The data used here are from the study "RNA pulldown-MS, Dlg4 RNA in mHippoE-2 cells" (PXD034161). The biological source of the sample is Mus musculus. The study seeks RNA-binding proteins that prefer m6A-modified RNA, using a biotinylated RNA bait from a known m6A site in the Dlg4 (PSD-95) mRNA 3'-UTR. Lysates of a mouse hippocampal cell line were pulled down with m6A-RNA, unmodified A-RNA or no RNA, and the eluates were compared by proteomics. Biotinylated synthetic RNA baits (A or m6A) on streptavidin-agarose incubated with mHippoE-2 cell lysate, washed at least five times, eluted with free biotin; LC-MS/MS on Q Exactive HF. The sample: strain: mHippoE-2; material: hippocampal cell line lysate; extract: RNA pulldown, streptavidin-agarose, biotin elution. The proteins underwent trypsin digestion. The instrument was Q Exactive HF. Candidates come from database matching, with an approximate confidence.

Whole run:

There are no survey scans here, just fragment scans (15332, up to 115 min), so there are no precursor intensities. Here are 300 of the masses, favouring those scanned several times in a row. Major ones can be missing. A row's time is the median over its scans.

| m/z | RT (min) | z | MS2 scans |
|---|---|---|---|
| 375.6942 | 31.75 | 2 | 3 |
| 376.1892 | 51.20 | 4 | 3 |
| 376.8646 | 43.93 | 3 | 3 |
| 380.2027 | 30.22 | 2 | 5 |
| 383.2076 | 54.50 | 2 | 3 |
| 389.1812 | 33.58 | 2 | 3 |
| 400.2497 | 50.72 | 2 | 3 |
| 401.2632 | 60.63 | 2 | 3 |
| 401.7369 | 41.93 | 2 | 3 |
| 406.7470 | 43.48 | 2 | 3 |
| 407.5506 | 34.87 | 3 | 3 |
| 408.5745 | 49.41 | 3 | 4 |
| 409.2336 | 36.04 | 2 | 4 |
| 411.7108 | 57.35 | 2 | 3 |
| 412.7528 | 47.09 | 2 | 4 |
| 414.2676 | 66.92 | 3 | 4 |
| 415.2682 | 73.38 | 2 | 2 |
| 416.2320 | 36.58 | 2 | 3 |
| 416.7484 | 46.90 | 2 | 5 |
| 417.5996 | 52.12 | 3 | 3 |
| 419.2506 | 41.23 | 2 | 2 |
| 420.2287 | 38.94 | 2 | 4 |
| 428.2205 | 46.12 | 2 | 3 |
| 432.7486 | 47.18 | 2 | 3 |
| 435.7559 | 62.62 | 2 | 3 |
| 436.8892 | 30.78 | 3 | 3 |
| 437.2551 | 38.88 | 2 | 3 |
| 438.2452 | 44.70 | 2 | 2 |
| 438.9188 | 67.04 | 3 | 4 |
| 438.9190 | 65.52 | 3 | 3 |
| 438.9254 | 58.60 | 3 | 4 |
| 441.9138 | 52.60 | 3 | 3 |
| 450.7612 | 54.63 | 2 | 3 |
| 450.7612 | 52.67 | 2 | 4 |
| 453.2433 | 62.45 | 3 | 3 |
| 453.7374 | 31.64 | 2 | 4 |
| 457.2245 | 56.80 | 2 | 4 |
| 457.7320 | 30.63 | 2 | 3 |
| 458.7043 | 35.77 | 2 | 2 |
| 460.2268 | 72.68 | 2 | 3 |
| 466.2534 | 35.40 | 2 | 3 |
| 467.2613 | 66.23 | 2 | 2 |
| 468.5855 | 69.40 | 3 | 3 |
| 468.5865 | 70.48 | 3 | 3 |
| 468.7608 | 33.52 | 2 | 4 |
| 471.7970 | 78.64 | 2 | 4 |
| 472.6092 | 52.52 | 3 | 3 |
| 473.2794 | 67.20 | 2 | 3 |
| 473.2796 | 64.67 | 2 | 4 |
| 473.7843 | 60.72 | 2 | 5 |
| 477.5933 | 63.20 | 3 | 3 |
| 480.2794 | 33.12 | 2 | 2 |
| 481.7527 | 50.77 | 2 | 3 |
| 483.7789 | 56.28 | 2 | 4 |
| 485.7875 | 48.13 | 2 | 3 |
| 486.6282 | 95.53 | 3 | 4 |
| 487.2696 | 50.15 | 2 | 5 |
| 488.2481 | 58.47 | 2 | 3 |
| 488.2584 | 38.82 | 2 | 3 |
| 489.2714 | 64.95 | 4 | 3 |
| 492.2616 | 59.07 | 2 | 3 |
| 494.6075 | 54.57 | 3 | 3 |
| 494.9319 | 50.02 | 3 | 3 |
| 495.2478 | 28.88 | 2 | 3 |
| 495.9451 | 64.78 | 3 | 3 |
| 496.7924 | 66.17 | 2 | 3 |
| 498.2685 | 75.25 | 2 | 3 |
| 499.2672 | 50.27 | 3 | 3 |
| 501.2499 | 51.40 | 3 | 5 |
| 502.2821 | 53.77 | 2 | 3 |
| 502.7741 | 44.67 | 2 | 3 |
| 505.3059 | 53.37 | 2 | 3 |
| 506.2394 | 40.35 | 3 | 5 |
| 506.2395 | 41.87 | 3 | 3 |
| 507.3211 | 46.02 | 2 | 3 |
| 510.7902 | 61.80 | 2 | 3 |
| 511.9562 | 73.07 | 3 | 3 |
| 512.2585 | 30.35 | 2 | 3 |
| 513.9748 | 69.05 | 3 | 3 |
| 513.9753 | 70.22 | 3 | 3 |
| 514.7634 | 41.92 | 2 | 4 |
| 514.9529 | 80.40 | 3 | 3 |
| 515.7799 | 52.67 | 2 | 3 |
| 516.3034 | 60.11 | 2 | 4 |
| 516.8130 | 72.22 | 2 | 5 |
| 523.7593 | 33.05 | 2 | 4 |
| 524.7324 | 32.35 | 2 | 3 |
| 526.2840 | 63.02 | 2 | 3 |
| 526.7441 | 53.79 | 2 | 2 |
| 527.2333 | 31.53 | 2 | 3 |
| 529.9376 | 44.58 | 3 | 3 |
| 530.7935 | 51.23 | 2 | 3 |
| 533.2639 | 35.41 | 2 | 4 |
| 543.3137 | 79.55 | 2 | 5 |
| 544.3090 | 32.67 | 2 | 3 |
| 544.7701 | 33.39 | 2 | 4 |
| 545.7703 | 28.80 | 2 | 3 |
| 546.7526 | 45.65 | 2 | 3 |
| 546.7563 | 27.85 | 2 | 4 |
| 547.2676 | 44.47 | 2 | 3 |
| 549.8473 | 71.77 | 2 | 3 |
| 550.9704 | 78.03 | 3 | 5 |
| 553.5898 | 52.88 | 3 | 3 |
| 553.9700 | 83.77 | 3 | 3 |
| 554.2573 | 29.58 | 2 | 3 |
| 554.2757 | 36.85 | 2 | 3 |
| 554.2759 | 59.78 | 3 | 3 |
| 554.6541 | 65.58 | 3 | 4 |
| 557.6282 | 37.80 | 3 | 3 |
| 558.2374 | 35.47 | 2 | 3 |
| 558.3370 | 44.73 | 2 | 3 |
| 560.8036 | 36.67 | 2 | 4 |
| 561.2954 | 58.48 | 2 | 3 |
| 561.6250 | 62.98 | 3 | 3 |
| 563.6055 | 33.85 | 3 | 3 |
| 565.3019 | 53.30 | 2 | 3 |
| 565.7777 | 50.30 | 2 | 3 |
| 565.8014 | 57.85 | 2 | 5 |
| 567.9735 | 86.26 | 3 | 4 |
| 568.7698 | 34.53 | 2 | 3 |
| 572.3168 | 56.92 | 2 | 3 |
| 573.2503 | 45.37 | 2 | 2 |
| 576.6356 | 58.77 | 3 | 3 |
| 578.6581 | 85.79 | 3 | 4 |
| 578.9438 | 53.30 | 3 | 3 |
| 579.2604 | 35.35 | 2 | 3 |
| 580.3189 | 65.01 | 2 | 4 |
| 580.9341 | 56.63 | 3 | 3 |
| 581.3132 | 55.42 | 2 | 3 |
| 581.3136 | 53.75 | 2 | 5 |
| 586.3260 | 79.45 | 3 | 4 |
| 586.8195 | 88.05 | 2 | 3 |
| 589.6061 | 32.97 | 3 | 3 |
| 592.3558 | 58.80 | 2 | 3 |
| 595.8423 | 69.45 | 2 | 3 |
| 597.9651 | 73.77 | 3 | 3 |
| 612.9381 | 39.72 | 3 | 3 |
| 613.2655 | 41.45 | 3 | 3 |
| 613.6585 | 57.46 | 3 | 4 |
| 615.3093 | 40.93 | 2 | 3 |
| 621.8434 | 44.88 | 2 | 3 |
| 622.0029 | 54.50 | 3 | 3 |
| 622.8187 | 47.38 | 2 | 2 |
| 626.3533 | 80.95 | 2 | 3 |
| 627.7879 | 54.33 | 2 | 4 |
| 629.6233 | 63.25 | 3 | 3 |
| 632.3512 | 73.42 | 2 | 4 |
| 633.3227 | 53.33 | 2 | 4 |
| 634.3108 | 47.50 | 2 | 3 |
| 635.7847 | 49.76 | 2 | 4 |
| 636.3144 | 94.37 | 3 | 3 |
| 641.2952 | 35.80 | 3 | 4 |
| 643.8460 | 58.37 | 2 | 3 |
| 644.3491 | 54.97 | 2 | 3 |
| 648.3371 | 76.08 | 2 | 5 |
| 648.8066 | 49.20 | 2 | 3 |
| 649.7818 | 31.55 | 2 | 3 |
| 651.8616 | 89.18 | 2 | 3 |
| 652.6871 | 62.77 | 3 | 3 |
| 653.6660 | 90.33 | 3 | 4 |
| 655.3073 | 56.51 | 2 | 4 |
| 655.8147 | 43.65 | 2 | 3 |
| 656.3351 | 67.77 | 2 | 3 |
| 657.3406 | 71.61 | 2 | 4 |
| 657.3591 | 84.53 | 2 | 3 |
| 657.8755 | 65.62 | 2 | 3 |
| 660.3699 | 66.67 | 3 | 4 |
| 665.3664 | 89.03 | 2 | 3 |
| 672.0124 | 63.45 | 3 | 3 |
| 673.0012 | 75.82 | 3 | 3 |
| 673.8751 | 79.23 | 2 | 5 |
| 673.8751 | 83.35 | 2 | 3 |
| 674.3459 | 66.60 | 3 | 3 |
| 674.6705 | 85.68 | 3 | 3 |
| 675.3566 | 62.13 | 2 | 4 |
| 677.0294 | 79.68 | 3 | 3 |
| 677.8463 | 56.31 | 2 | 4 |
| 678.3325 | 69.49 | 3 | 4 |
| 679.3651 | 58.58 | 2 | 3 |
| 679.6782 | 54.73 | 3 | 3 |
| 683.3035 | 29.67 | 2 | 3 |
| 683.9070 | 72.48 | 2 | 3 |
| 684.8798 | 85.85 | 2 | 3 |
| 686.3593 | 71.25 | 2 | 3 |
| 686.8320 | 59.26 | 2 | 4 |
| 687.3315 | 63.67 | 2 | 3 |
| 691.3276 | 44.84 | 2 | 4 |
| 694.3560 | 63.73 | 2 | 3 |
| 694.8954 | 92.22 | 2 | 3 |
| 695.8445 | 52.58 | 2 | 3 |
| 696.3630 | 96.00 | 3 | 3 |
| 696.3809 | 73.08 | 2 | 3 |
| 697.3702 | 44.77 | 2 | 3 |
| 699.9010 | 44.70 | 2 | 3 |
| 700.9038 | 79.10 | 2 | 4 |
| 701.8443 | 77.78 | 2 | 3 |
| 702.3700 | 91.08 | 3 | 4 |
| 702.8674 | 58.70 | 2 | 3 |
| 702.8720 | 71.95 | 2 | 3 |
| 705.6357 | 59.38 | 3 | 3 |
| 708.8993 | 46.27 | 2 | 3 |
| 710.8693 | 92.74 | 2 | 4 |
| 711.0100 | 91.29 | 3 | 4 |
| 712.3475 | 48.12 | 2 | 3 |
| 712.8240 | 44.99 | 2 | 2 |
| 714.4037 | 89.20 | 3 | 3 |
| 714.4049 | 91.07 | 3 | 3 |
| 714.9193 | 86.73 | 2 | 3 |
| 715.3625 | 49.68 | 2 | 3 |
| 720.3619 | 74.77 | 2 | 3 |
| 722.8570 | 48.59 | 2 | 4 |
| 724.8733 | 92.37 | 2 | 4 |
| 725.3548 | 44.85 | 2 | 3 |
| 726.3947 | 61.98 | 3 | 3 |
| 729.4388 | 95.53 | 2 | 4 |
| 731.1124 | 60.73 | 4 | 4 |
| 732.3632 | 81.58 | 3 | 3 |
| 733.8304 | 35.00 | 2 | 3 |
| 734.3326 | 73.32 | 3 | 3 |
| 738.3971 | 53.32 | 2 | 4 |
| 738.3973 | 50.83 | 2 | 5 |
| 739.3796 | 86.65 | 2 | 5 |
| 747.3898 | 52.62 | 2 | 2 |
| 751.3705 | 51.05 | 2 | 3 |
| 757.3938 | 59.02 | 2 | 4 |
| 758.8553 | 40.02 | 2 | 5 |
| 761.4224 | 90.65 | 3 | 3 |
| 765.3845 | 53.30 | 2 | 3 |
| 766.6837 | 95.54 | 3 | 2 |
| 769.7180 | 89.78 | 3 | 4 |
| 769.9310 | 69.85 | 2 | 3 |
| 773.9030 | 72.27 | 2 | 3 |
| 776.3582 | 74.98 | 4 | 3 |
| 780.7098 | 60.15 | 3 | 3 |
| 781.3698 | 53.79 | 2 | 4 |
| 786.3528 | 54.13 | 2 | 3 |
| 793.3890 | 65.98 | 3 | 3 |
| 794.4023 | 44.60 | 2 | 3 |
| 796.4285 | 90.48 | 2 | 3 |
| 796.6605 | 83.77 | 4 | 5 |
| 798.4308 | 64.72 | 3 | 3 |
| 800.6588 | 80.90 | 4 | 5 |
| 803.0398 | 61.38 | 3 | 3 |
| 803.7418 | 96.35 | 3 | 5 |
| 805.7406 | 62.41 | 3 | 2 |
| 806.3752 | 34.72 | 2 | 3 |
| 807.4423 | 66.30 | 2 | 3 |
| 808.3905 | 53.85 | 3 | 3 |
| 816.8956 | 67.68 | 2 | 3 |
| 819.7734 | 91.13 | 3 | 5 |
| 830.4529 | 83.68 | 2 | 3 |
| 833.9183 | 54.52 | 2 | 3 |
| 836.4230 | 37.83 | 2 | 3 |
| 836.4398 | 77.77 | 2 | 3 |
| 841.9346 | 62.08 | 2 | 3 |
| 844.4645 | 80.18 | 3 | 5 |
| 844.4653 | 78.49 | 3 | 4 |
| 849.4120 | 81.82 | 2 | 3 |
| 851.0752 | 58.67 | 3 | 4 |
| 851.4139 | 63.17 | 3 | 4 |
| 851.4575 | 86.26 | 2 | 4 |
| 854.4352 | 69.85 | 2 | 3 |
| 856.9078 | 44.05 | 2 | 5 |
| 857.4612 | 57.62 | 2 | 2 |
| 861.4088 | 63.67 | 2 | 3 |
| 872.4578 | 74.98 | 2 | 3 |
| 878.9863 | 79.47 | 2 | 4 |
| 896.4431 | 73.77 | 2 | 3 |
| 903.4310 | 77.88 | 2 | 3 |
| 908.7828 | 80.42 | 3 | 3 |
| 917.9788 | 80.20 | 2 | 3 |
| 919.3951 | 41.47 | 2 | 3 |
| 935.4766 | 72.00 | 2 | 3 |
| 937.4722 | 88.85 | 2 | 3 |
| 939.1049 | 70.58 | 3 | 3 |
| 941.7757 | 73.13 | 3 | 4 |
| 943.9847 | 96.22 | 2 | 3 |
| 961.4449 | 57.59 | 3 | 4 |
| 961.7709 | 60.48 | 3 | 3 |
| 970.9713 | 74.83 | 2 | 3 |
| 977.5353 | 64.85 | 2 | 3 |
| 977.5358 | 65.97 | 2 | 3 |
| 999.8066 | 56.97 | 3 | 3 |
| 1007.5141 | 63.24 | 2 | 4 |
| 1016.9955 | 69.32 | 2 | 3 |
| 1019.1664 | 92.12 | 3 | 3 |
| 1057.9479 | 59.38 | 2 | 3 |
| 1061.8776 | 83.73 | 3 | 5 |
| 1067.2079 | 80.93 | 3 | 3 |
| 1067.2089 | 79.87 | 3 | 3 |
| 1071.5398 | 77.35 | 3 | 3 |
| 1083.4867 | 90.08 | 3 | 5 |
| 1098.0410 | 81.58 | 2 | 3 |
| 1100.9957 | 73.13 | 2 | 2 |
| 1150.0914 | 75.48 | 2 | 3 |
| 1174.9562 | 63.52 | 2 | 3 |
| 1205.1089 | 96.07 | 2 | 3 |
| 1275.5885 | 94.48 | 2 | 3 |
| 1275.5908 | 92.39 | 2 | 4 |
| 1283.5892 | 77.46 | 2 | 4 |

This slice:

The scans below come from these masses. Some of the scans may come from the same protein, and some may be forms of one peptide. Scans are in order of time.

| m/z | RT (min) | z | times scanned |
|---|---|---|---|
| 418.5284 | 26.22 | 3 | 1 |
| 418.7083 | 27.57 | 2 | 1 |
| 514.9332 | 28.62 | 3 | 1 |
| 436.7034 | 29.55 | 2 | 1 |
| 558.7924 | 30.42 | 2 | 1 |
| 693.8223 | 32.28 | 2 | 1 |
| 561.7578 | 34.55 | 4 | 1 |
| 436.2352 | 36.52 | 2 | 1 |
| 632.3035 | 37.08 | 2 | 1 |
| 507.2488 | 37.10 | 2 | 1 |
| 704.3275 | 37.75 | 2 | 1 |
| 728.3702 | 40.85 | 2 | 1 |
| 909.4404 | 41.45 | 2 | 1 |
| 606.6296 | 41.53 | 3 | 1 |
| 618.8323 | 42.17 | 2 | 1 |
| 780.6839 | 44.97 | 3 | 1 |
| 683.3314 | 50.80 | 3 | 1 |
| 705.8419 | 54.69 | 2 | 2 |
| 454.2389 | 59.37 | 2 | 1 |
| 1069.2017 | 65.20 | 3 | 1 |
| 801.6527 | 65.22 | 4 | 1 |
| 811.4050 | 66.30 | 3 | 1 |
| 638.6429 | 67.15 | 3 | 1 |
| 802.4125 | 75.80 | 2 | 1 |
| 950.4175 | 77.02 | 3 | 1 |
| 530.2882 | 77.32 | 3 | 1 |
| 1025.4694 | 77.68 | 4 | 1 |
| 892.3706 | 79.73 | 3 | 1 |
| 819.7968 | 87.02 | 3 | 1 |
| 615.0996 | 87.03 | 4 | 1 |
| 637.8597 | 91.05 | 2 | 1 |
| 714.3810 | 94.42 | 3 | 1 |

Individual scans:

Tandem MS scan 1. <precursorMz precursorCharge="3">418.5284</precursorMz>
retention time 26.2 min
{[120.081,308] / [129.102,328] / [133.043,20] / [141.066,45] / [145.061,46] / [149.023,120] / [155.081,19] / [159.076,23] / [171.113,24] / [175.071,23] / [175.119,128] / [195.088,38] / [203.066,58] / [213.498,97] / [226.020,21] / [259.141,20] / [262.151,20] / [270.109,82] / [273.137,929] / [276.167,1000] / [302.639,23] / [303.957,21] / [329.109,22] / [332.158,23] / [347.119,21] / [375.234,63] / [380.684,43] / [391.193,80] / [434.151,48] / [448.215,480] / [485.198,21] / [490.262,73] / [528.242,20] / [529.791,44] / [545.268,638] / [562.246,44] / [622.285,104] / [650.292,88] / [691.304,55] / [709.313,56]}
Possible identities: {"FKSDSGSPGDTR": "98%"}
From: Rho GTPase-activating protein 21 (Arhgap21, Q6DFV3)
Annotated peaks: 175.119 is y1 | 391.193 is y3 | 448.215 is y4 | 545.268 is y5 | 273.137 is y5^2+ | 622.285 is b6 | 709.313 is b7 | 528.242 is y5-17 | 259.141 is b2-17 | 302.639 is b6-18^2+ | 691.304 is b7-18 | 145.061 is internal SG | 155.081 is internal PG | 175.071 is internal SD-28 | 203.066 is internal SD | 270.109 is internal PGD | 347.119 is internal SDSG | 120.081 is immonium F

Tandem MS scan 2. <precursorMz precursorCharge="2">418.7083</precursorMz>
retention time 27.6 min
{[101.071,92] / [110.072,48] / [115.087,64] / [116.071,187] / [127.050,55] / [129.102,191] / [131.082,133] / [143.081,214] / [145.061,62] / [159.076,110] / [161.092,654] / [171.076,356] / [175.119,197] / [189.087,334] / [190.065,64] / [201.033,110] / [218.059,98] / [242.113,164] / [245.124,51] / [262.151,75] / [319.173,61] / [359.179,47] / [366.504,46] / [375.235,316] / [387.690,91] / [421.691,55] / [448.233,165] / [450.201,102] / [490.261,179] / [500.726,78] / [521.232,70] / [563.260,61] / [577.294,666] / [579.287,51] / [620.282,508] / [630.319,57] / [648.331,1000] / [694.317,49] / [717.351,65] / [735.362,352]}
Possible identities: {"TSASDLSR": "99%"}
From: Rho GTPase-activating protein 21 (Arhgap21, Q6DFV3)
Annotated peaks: 175.119 is y1 | 262.151 is y2 | 375.235 is y3 | 490.261 is y4 | 577.294 is y5 | 648.331 is y6 | 735.362 is y7 | 189.087 is b2 | 245.124 is y2-17 | 630.319 is y6-18 | 717.351 is y7-18 | 359.179 is y7-18^2+ | 171.076 is b2-18 | 242.113 is b3-18 | 161.092 is a2 | 131.082 is internal SA-28 | 159.076 is internal SA

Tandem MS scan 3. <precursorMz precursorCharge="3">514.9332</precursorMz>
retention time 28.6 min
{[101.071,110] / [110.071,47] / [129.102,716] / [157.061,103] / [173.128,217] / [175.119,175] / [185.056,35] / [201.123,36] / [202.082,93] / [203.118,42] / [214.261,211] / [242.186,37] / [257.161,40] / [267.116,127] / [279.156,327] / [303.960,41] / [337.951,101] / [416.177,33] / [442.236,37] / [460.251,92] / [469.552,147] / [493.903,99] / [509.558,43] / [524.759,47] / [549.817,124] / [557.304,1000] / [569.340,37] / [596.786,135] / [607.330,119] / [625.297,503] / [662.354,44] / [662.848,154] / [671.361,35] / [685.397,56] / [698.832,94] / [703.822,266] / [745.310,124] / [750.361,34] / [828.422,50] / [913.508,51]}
Possible identities: none found

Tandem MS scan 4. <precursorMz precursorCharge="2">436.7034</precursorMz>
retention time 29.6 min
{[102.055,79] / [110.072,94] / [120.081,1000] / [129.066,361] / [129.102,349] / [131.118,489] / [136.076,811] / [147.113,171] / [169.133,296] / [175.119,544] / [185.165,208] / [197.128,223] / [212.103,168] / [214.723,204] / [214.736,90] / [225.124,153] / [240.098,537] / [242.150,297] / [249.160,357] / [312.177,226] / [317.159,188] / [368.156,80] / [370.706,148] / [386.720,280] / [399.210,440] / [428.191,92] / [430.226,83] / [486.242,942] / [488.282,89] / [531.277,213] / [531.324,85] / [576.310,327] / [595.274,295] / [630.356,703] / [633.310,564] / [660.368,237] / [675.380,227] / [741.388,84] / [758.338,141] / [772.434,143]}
Possible identities: {"[-17.0265]-QQFSSHR": "99%"}
From: Rho GTPase-activating protein 21 (Arhgap21, Q6DFV3)
Annotated peaks: 175.119 is y1 | 312.177 is y2 | 399.210 is y3 | 486.242 is y4 | 633.310 is y5 | 317.159 is y5^2+ | 240.098 is b2 | 212.103 is a2 | 428.191 is prec-17^2+ | 110.072 is immonium H | 120.081 is immonium F

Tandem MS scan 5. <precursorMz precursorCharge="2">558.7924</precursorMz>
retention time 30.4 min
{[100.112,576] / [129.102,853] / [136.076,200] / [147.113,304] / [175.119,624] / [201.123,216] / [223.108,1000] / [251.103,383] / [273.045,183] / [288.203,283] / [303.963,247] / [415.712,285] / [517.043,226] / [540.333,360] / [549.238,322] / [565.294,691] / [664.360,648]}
Possible identities: no peptide assigned

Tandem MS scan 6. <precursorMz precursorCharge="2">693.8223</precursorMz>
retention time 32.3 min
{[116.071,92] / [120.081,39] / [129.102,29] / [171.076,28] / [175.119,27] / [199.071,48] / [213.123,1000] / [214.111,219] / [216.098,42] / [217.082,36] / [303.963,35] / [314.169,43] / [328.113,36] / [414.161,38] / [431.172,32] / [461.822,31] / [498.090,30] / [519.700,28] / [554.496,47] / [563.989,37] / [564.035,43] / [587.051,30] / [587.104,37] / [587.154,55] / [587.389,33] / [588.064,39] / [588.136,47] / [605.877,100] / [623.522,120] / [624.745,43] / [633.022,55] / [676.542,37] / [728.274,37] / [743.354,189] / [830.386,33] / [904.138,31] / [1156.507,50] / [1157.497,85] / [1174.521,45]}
Possible identities: {"QSESPDTKAETPP": "90%"}
From: Rho GTPase-activating protein 21 (Arhgap21, Q6DFV3)
Annotated peaks: 116.071 is y1 | 213.123 is y2 | 314.169 is y3 | 216.098 is b2 | 1174.521 is b11 | 199.071 is b2-17 | 328.113 is b3-17 | 414.161 is b4-18 | 728.274 is b7-17 | 1156.507 is b11-18 | 1157.497 is b11-17 | 217.082 is internal SE

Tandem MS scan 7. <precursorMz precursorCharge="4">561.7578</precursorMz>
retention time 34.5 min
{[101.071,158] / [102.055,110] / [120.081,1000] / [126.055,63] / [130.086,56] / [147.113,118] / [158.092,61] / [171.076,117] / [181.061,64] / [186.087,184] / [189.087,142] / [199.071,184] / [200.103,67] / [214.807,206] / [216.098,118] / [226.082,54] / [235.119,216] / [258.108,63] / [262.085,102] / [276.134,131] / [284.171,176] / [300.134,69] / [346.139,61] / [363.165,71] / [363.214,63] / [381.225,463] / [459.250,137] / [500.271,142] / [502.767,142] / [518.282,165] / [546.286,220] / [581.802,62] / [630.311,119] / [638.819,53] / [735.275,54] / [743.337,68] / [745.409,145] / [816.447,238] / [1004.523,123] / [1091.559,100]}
Possible identities: {"ESFQNM[+15.9949]SQNASSTANIHPHK": "99%"}
From: Rho GTPase-activating protein 21 (Arhgap21, Q6DFV3)
Annotated peaks: 147.113 is y1 | 284.171 is y2 | 381.225 is y3 | 518.282 is y4 | 745.409 is y6 | 816.447 is y7 | 459.250 is y8^2+ | 1004.523 is y9 | 502.767 is y9^2+ | 1091.559 is y10 | 546.286 is y10^2+ | 581.802 is y11^2+ | 638.819 is y12^2+ | 130.086 is y1-17 | 363.214 is y3-18 | 500.271 is y4-18 | 630.311 is y12-17^2+ | 199.071 is b2-18 | 346.139 is b3-18 | 735.275 is b6-18 | 102.055 is a1 | 189.087 is a2 | 158.092 is internal NA-28 | 186.087 is internal NA | 216.098 is internal SQ | 235.119 is internal HP | 262.085 is internal NM[+15.9949] | 276.134 is internal FQ | 363.165 is internal SFQ | 101.071 is immonium Q | 120.081 is immonium F

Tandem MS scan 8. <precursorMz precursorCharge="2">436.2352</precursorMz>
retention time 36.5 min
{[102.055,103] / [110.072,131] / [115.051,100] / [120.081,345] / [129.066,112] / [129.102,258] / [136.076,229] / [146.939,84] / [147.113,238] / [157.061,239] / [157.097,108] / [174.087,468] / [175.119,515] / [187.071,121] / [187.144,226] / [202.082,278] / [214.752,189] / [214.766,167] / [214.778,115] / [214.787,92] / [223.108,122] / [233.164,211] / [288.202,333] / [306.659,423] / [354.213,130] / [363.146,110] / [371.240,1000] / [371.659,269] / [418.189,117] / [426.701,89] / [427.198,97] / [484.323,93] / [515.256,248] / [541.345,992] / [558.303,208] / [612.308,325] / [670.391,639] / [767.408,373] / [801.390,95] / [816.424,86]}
Possible identities: {"NSEGIPVR": "99%"}
From: Elongator complex protein 1 (Elp1, Q7TT37)
Annotated peaks: 175.119 is y1 | 371.240 is y3 | 484.323 is y4 | 541.345 is y5 | 670.391 is y6 | 202.082 is b2 | 354.213 is y3-17 | 174.087 is a2 | 187.071 is internal EG | 102.055 is immonium E

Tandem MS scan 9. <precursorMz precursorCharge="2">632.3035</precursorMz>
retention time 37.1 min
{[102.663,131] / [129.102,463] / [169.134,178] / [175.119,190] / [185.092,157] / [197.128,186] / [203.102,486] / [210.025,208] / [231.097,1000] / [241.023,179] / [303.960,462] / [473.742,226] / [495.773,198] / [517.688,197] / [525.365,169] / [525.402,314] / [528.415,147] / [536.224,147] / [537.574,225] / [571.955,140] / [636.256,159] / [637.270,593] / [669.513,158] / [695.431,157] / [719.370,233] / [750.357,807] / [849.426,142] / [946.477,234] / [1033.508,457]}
Possible identities: {"TESPVLTNSC[+57.0215]R": "99%"}
From: Protein unc-45 homolog A (Unc45a, Q99KD5)
Annotated peaks: 175.119 is y1 | 536.224 is y4 | 637.270 is y5 | 750.357 is y6 | 849.426 is y7 | 946.477 is y8 | 473.742 is y8^2+ | 1033.508 is y9 | 231.097 is b2 | 203.102 is a2 | 169.134 is internal PV-28 | 185.092 is internal SP | 197.128 is internal PV

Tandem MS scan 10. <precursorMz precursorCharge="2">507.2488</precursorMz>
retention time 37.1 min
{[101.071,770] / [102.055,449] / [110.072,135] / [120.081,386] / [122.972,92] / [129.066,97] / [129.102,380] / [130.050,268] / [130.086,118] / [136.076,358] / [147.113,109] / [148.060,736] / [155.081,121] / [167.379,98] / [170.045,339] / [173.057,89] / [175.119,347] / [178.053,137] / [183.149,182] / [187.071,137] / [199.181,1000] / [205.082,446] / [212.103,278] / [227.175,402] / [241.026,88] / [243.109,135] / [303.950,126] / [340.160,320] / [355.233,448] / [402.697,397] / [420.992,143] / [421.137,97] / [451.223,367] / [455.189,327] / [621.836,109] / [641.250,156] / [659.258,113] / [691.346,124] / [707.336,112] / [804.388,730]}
Possible identities: {"LIQPNQDGE": "98%"}
From: Protein unc-45 homolog A (Unc45a, Q99KD5)
Annotated peaks: 148.060 is y1 | 205.082 is y2 | 659.258 is y6 | 227.175 is b2 | 355.233 is b3 | 130.050 is y1-18 | 187.071 is y2-18 | 641.250 is y6-18 | 199.181 is a2 | 340.160 is internal QPN | 455.189 is internal PNQD | 101.071 is immonium Q | 102.055 is immonium E

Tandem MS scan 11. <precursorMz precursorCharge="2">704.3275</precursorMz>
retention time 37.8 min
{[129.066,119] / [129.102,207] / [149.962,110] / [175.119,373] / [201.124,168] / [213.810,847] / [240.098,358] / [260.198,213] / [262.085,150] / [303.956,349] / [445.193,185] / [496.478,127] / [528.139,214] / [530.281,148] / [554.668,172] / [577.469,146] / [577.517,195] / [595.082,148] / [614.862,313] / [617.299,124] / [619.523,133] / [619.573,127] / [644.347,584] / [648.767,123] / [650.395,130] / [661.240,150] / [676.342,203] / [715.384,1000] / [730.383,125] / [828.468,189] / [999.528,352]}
Possible identities: {"NM[+15.9949]M[+15.9949]GNIAGANNLR": "99%"}
From: Plakophilin-1 (Pkp1, P97350)
Annotated peaks: 175.119 is y1 | 644.347 is y6 | 715.384 is y7 | 828.468 is y8 | 999.528 is y10 | 262.085 is b2

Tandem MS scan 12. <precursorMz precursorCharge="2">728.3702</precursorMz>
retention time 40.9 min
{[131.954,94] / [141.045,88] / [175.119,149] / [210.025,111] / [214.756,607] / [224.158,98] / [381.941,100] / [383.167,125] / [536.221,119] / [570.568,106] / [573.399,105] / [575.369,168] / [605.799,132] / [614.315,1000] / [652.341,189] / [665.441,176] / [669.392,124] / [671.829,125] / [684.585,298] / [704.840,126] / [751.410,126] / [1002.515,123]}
Possible identities: unknown

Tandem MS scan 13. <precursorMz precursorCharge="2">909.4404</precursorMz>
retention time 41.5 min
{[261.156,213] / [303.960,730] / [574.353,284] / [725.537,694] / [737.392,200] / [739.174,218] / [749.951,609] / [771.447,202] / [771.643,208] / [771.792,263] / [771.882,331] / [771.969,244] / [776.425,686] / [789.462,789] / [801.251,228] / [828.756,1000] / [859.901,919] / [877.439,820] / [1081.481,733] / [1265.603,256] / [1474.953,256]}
Possible identities: {"VPGNNAAISSM[+15.9949]QEELNK": "90%"}
From: Rho GTPase-activating protein 21 (Arhgap21, Q6DFV3)
Annotated peaks: 261.156 is y2 | 1081.481 is y9 | 1265.603 is y11 | 859.901 is y16^2+ | 737.392 is b8 | 877.439 is prec-64^2+

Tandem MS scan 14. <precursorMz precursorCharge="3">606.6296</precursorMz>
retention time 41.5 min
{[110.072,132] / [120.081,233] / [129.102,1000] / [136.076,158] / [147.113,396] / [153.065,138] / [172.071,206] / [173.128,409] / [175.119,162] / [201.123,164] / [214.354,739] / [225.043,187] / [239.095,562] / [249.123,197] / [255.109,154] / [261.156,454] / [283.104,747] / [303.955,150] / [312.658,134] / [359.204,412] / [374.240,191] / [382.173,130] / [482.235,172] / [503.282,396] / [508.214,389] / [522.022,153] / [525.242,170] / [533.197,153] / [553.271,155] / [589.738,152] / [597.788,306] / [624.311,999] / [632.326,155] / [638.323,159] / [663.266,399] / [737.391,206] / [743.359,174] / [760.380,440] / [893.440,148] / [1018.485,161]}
Possible identities: {"VPGNNAAISSM[+15.9949]QEELNK": "99%"}
From: Rho GTPase-activating protein 21 (Arhgap21, Q6DFV3)
Annotated peaks: 147.113 is y1 | 261.156 is y2 | 374.240 is y3 | 503.282 is y4 | 632.326 is y5 | 760.380 is y6 | 597.788 is y10^2+ | 482.235 is b5 | 553.271 is b6 | 624.311 is b7 | 737.391 is b8 | 129.102 is y1-18 | 743.359 is y6-17 | 893.440 is b10-18 | 525.242 is internal PGNNAA

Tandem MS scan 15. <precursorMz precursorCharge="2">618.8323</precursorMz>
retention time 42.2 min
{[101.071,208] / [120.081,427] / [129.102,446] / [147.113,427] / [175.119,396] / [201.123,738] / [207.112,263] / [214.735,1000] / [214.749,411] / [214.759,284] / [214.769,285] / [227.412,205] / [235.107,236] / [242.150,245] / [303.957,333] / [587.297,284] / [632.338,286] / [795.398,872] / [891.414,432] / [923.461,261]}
Possible identities: {"LSLQYEEAKR": "99%"}
From: Protein WWC2 (Wwc2, Q6NXJ0)
Annotated peaks: 175.119 is y1 | 632.338 is y5 | 795.398 is y6 | 923.461 is y7 | 201.123 is b2 | 101.071 is immonium Q

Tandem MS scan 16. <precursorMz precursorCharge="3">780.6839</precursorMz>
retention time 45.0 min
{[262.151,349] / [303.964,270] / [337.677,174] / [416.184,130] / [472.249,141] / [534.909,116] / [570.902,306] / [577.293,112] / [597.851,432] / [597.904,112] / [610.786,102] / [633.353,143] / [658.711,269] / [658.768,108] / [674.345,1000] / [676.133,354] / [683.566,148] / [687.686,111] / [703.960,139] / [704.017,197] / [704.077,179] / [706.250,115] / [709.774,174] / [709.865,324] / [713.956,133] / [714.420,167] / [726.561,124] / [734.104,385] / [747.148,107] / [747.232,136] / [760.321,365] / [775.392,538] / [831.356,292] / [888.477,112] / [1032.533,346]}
Possible identities: {"RNSEGSEASC[+57.0215]TEGSLTPSLDSR": "90%"}
From: Rho GTPase-activating protein 21 (Arhgap21, Q6DFV3)
Annotated peaks: 262.151 is y2 | 577.293 is y5 | 674.345 is y6 | 337.677 is y6^2+ | 775.392 is y7 | 888.477 is y8 | 1032.533 is y10 | 760.321 is b7 | 831.356 is b8 | 416.184 is b8^2+ | 472.249 is y4-18

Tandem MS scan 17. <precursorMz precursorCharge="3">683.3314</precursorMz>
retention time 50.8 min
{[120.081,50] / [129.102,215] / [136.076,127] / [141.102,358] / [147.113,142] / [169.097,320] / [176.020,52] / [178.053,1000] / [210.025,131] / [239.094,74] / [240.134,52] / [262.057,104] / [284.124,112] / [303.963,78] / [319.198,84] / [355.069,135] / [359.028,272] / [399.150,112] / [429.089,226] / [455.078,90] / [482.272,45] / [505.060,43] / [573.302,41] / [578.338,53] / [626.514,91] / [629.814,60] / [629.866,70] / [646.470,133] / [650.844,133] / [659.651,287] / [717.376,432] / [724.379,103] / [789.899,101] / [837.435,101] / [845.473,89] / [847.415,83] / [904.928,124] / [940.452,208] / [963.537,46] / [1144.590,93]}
Possible identities: {"APADDMFGVGNQKPTAETAK": "99%"}
From: Rho GTPase-activating protein 21 (Arhgap21, Q6DFV3)
Annotated peaks: 147.113 is y1 | 319.198 is y3 | 717.376 is y7 | 845.473 is y8 | 1144.590 is y11 | 650.844 is y13^2+ | 724.379 is y14^2+ | 789.899 is y15^2+ | 847.415 is y16^2+ | 904.928 is y17^2+ | 940.452 is y18^2+ | 659.651 is y19^3+ | 169.097 is b2 | 240.134 is b3 | 129.102 is y1-18 | 141.102 is a2 | 284.124 is internal PAD | 399.150 is internal PADD | 120.081 is immonium F

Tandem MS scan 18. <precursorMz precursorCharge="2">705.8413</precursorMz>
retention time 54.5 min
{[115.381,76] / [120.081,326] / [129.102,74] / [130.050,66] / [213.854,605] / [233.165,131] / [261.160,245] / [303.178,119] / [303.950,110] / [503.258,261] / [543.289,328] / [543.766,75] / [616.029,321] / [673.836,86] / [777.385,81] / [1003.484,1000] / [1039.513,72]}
Possible identities: {"FLM[+15.9949]PEAYPSSPR": "90%"}
From: Signal-induced proliferation-associated 1-like protein 1 (Sipa1l1, Q8C0T5)
Annotated peaks: 543.289 is y5 | 777.385 is y7 | 1003.484 is y9 | 261.160 is b2 | 233.165 is a2 | 673.836 is prec-64^2+ | 120.081 is immonium F

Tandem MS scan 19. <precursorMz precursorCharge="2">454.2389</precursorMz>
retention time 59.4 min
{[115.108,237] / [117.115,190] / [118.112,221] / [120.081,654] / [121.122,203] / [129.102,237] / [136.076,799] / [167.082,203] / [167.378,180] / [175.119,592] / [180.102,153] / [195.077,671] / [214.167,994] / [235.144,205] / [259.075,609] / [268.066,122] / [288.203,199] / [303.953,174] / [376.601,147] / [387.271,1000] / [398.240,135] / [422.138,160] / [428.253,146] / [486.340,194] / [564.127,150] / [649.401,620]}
Possible identities: {"[-17.0265]-QM[+15.9949]YVVLR": "99%"}
From: Rho GTPase-activating protein 21 (Arhgap21, Q6DFV3)
Annotated peaks: 175.119 is y1 | 288.203 is y2 | 387.271 is y3 | 486.340 is y4 | 649.401 is y5 | 259.075 is b2 | 422.138 is b3 | 195.077 is b2-64 | 136.076 is immonium Y

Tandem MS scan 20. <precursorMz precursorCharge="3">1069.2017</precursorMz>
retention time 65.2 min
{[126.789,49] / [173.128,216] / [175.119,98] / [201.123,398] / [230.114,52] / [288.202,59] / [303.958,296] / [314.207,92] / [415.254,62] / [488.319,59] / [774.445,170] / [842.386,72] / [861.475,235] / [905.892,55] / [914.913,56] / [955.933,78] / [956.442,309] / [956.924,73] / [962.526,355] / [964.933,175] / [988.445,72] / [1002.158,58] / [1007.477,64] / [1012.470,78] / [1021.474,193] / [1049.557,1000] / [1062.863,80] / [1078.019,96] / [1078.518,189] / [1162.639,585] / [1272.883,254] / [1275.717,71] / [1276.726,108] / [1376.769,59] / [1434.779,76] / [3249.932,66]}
Possible identities: {"SLLTQKPHC[+57.0215]EETGSDSGTLLSTSSQASLLR as its M+2 isotope": "90%"}
From: Rho GTPase-activating protein 21 (Arhgap21, Q6DFV3)
Annotated peaks: 175.119 is y1 | 288.202 is y2 | 488.319 is y4 | 774.445 is y7 | 861.475 is y8 | 962.526 is y9 | 1049.557 is y10 | 1162.639 is y11 | 1275.717 is y12 | 1376.769 is y13 | 201.123 is b2 | 314.207 is b3 | 415.254 is b4 | 842.386 is b15^2+ | 964.933 is b18^2+ | 1021.474 is b19^2+ | 1078.019 is b20^2+ | 905.892 is b17-17^2+ | 955.933 is b18-18^2+ | 1012.470 is b19-18^2+ | 173.128 is a2 | 1062.863 is prec-17^3+ | 230.114 is internal TQ | 956.442 is b18-18^2+ 13C | 1078.518 is b20^2+ 13C | 1276.726 is y12 13C

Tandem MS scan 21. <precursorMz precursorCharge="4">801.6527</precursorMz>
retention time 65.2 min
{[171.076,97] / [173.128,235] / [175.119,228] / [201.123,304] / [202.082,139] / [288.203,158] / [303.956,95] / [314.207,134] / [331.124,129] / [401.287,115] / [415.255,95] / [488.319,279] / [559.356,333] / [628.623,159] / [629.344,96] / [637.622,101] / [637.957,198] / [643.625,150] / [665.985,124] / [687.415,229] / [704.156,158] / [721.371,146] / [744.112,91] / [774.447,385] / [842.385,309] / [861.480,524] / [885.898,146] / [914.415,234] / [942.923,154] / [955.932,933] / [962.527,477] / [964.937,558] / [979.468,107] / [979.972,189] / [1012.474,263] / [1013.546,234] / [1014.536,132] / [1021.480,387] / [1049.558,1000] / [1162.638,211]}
Possible identities: {"SLLTQKPHC[+57.0215]EETGSDSGTLLSTSSQASLLR": "99%"}
From: Rho GTPase-activating protein 21 (Arhgap21, Q6DFV3)
Annotated peaks: 175.119 is y1 | 288.203 is y2 | 401.287 is y3 | 488.319 is y4 | 559.356 is y5 | 687.415 is y6 | 774.447 is y7 | 861.480 is y8 | 962.527 is y9 | 1049.558 is y10 | 1162.638 is y11 | 201.123 is b2 | 314.207 is b3 | 415.255 is b4 | 842.385 is b15^2+ | 885.898 is b16^2+ | 914.415 is b17^2+ | 964.937 is b18^2+ | 643.625 is b18^3+ | 1021.480 is b19^2+ | 955.932 is b18-18^2+ | 1012.474 is b19-18^2+ | 173.128 is a2

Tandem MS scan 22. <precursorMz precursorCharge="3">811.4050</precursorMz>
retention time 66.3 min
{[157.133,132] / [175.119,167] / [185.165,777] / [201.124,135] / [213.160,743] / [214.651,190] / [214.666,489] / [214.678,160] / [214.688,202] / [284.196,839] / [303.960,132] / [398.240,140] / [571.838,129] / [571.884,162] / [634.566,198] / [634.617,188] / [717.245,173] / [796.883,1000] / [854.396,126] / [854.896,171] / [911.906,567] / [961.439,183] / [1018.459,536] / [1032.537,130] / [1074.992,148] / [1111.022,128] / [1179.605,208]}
Possible identities: {"VIAINVDDPDAANYKDISDVER": "90%"}
From: Inorganic pyrophosphatase (Ppa1, Q9D819)
Annotated peaks: 175.119 is y1 | 796.883 is y14^2+ | 854.396 is y15^2+ | 911.906 is y16^2+ | 961.439 is y17^2+ | 1018.459 is y18^2+ | 213.160 is b2 | 284.196 is b3 | 185.165 is a2 | 201.124 is internal IS | 398.240 is internal AINV | 854.896 is y15^2+ 13C

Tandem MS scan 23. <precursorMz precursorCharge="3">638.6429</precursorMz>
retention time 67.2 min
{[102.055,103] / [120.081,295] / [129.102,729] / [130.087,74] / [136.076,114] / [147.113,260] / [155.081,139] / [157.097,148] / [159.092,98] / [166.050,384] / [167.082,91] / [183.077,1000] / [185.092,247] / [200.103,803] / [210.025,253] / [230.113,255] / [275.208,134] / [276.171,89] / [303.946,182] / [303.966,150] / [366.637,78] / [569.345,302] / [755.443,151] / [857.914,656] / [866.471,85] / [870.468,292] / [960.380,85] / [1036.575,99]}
Possible identities: {"AQPSSSEDELDSVFFKK": "90%"}
From: Rho GTPase-activating protein 21 (Arhgap21, Q6DFV3)
Annotated peaks: 147.113 is y1 | 275.208 is y2 | 569.345 is y4 | 755.443 is y6 | 870.468 is y7 | 857.914 is y15^2+ | 200.103 is b2 | 129.102 is y1-18 | 130.087 is y1-17 | 183.077 is b2-17 | 157.097 is internal PS-28 | 167.082 is internal PS-18 | 185.092 is internal PS | 276.171 is internal FK | 102.055 is immonium E | 120.081 is immonium F

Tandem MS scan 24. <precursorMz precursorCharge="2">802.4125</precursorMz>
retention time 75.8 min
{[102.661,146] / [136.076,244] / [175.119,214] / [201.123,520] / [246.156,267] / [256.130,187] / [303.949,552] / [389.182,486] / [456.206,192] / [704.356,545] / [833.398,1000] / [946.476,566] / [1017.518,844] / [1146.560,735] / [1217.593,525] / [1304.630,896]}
Possible identities: {"LSVSAEALESELEAR": "99%"}
From: Leucine-rich repeat-containing protein 58 (Lrrc58, Q3UGP9)
Annotated peaks: 175.119 is y1 | 246.156 is y2 | 704.356 is y6 | 833.398 is y7 | 946.476 is y8 | 1017.518 is y9 | 1146.560 is y10 | 1217.593 is y11 | 1304.630 is y12 | 201.123 is b2

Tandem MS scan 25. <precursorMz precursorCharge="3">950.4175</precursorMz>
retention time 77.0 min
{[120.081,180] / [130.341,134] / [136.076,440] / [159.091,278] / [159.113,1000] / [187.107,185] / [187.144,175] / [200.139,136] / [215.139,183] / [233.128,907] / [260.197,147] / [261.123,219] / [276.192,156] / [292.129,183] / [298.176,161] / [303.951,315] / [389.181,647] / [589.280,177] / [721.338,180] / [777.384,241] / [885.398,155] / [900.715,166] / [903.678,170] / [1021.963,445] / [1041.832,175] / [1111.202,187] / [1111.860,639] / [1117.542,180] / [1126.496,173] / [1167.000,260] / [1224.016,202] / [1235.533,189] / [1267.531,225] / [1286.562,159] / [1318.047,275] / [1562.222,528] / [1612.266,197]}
Possible identities: {"LTTSDC[+57.0215]EC[+57.0215]LFQAEDRDDM[+15.9949]LSWIK": "90%"}
From: Rho GTPase-activating protein 21 (Arhgap21, Q6DFV3)
Annotated peaks: 260.197 is y2 | 885.398 is y14^2+ | 1021.963 is y16^2+ | 1224.016 is y19^2+ | 1267.531 is y20^2+ | 1318.047 is y21^2+ | 215.139 is b2 | 1235.533 is y20-64^2+ | 298.176 is b3-18 | 187.144 is a2 | 120.081 is immonium F | 159.091 is immonium W

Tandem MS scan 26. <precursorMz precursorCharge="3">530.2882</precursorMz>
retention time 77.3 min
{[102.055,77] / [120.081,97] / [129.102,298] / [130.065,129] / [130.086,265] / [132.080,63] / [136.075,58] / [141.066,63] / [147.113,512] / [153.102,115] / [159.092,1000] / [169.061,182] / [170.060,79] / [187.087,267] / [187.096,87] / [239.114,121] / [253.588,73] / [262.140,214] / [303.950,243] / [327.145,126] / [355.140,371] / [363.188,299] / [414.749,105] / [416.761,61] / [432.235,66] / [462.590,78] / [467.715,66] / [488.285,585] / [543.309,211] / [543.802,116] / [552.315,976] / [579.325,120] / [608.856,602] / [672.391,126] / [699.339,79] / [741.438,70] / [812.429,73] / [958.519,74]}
Possible identities: {"EGWLQFRPLVTDK": "99%"}
From: Rho GTPase-activating protein 21 (Arhgap21, Q6DFV3)
Annotated peaks: 147.113 is y1 | 262.140 is y2 | 363.188 is y3 | 672.391 is y6 | 414.749 is y7^2+ | 488.285 is y8^2+ | 552.315 is y9^2+ | 608.856 is y10^2+ | 129.102 is y1-18 | 130.086 is y1-17 | 543.309 is y9-18^2+ | 543.802 is y9-17^2+ | 169.061 is b2-18 | 355.140 is b3-18 | 102.055 is a1 | 432.235 is internal QFR | 120.081 is immonium F | 159.092 is immonium W

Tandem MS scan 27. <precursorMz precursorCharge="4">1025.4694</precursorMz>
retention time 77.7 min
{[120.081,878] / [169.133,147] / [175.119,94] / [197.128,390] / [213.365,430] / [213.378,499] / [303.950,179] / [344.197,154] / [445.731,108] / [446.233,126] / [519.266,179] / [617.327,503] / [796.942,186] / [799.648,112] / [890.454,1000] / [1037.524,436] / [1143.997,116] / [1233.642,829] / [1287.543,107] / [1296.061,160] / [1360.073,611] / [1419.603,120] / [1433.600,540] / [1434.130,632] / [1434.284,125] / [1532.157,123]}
Possible identities: {"GDEADDERSELVSEGRPVETDSESEFPVFPTTLTSDR": "60%"}
From: Rho GTPase-activating protein 21 (Arhgap21, Q6DFV3), if the peptide is right
Annotated peaks: 175.119 is y1 | 890.454 is y8 | 445.731 is y8^2+ | 1037.524 is y9 | 519.266 is y9^2+ | 1233.642 is y11 | 617.327 is y11^2+ | 1143.997 is b21^2+ | 1360.073 is b25^2+ | 1433.600 is b26^2+ | 169.133 is internal PV-28 | 197.128 is internal PV | 344.197 is internal FPV | 120.081 is immonium F

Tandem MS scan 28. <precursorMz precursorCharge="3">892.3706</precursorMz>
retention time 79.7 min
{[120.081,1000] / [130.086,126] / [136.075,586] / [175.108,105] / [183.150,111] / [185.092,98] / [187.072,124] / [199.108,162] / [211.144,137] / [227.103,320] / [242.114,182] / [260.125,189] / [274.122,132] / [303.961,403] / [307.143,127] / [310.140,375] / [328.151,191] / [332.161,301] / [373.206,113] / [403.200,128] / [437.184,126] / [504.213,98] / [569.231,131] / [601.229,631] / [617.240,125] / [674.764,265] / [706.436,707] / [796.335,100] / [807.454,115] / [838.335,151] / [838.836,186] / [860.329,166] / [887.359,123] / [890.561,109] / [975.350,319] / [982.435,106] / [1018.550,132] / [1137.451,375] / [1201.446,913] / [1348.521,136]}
Possible identities: {"GETYC[+57.0215]LYLPETFPEDGGEYM[+15.9949]C[+57.0215]K": "90%"}
From: Nexilin (Nexn, Q7TPW1)
Annotated peaks: 307.143 is y2 | 617.240 is y4 | 860.329 is y7 | 975.350 is y8 | 1201.446 is y10 | 601.229 is y10^2+ | 1348.521 is y11 | 674.764 is y11^2+ | 838.335 is y14^2+ | 187.072 is b2 | 887.359 is b7 | 130.086 is y1-17 | 1137.451 is y10-64 | 569.231 is y10-64^2+ | 982.435 is b8-18 | 260.125 is a3 | 183.150 is internal LP-28 | 199.108 is internal PE-28 | 211.144 is internal LP | 227.103 is internal PE | 274.122 is internal C[+57.0215]L | 310.140 is internal PET-18 | 328.151 is internal PET | 437.184 is internal YC[+57.0215]L | 120.081 is immonium F | 136.075 is immonium Y | 838.836 is y14^2+ 13C

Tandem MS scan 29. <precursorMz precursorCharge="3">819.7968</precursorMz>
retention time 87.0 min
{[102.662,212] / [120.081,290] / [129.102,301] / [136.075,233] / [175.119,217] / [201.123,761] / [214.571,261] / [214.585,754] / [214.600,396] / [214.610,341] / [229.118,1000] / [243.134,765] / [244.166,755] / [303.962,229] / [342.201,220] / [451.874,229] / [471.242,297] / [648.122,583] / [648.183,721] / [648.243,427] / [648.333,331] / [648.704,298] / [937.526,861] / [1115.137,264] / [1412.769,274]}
Possible identities: {"EVIELPVKHPELFEALGIAQPK": "90%"}
From: 26S proteasome regulatory subunit 8 (Psmc5, P62196)
Annotated peaks: 244.166 is y2 | 1412.769 is y13 | 937.526 is y17^2+ | 1115.137 is y20^2+ | 229.118 is b2 | 342.201 is b3 | 471.242 is b4 | 129.102 is y1-18 | 201.123 is a2 | 243.134 is internal IE | 120.081 is immonium F

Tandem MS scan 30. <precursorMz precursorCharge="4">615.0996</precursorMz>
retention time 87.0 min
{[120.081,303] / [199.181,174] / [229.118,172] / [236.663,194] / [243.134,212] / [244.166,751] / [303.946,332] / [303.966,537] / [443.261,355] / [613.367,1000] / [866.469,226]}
Possible identities: {"EVIELPVKHPELFEALGIAQPK": "60%"}
From: 26S proteasome regulatory subunit 8 (Psmc5, P62196), if the peptide is right
Annotated peaks: 244.166 is y2 | 443.261 is y4 | 613.367 is y6 | 229.118 is b2 | 866.469 is b15^2+ | 243.134 is internal IE | 120.081 is immonium F

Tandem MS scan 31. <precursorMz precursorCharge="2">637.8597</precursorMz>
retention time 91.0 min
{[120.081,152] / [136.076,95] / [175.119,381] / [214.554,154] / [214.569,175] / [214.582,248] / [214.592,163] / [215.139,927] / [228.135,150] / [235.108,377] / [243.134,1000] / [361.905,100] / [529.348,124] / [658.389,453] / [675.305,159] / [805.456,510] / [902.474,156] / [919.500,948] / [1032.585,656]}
Possible identities: {"LEINFEQLLR": "99%"}
From: Nexilin (Nexn, Q7TPW1)
Annotated peaks: 175.119 is y1 | 529.348 is y4 | 658.389 is y5 | 805.456 is y6 | 919.500 is y7 | 1032.585 is y8 | 243.134 is b2 | 902.474 is y7-17 | 215.139 is a2 | 228.135 is internal IN | 120.081 is immonium F

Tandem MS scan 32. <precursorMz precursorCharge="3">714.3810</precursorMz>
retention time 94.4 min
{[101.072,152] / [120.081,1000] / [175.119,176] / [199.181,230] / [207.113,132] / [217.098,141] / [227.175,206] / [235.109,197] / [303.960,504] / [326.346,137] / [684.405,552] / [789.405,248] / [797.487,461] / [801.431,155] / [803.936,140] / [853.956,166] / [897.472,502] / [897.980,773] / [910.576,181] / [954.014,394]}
Possible identities: {"FSISTDNSLEHILPELGIR": "90%"}
From: Serpina3h protein (Serpina3h, A2RTV1)
Annotated peaks: 175.119 is y1 | 684.405 is y6 | 797.487 is y7 | 910.576 is y8 | 853.956 is y15^2+ | 897.472 is y16^2+ | 954.014 is y17^2+ | 235.109 is b2 | 217.098 is b2-18 | 207.113 is a2 | 199.181 is internal IL-28 | 227.175 is internal IL | 120.081 is immonium F | 897.980 is y16^2+ 13C

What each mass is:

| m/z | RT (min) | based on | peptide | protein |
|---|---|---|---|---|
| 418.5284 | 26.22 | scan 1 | FKSDSGSPGDTR | Arhgap21 |
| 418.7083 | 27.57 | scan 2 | TSASDLSR | Arhgap21 |
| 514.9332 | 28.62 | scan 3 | unassigned | - |
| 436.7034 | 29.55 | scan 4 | [-17.0265]-QQFSSHR | Arhgap21 |
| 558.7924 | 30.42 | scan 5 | unassigned | - |
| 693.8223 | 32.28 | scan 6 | QSESPDTKAETPP | Arhgap21 |
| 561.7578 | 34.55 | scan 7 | ESFQNM[+15.9949]SQNASSTANIHPHK | Arhgap21 |
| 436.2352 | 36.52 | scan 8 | NSEGIPVR | Elp1 |
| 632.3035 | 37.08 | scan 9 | TESPVLTNSC[+57.0215]R | Unc45a |
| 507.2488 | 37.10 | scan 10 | LIQPNQDGE | Unc45a |
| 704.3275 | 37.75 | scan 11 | NM[+15.9949]M[+15.9949]GNIAGANNLR | Pkp1 |
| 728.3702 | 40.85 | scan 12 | unassigned | - |
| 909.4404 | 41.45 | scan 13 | VPGNNAAISSM[+15.9949]QEELNK | Arhgap21 |
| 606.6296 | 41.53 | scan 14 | VPGNNAAISSM[+15.9949]QEELNK | Arhgap21 |
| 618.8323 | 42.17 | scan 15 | LSLQYEEAKR | Wwc2 |
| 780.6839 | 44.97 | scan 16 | RNSEGSEASC[+57.0215]TEGSLTPSLDSR | Arhgap21 |
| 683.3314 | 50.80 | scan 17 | APADDMFGVGNQKPTAETAK | Arhgap21 |
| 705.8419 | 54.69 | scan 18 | FLM[+15.9949]PEAYPSSPR | Sipa1l1 |
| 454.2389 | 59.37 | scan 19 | [-17.0265]-QM[+15.9949]YVVLR | Arhgap21 |
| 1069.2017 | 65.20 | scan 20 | SLLTQKPHC[+57.0215]EETGSDSGTLLSTSSQASLLR as its M+2 isotope | Arhgap21 |
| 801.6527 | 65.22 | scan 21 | SLLTQKPHC[+57.0215]EETGSDSGTLLSTSSQASLLR | Arhgap21 |
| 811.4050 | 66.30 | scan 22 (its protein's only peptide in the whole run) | VIAINVDDPDAANYKDISDVER | Ppa1 (rests on one peptide) |
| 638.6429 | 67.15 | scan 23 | AQPSSSEDELDSVFFKK | Arhgap21 |
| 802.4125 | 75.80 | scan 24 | LSVSAEALESELEAR | Lrrc58 |
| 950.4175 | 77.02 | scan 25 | LTTSDC[+57.0215]EC[+57.0215]LFQAEDRDDM[+15.9949]LSWIK | Arhgap21 |
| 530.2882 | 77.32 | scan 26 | EGWLQFRPLVTDK | Arhgap21 |
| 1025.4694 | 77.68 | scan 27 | GDEADDERSELVSEGRPVETDSESEFPVFPTTLTSDR (uncertain) | Arhgap21, if the peptide is right |
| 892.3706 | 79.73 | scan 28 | GETYC[+57.0215]LYLPETFPEDGGEYM[+15.9949]C[+57.0215]K | Nexn |
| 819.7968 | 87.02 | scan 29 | EVIELPVKHPELFEALGIAQPK | Psmc5 |
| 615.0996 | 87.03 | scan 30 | EVIELPVKHPELFEALGIAQPK (uncertain) | Psmc5, if the peptide is right |
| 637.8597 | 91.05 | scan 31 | LEINFEQLLR | Nexn |
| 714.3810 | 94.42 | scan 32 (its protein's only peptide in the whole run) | FSISTDNSLEHILPELGIR | Serpina3h (rests on one peptide) |

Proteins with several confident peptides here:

- Scans 1, 2, 4, 6, 7, 13, 14, 16, 17, 19, 20, 21, 23, 25 and 26: 13 peptides of Rho GTPase-activating protein 21 (Arhgap21, Q6DFV3). These scans cover residues 929-941, 954-960, 1005-1027, 1179-1195, 1422-1438, 1518-1547, 1654-1675, 1677-1683, 1698-1709, 1762-1781, 1847-1854 and 1913-1945 of its 1945 residues. Scan 27 may belong here too.
- Scans 9 and 10: 2 peptides of Protein unc-45 homolog A (Unc45a, Q99KD5). These scans cover residues 654-664 and 936-944 of its 944 residues.
- Scans 28 and 31: 2 peptides of Nexilin (Nexn, Q7TPW1). These scans cover residues 305-314 and 565-586 of its 607 residues.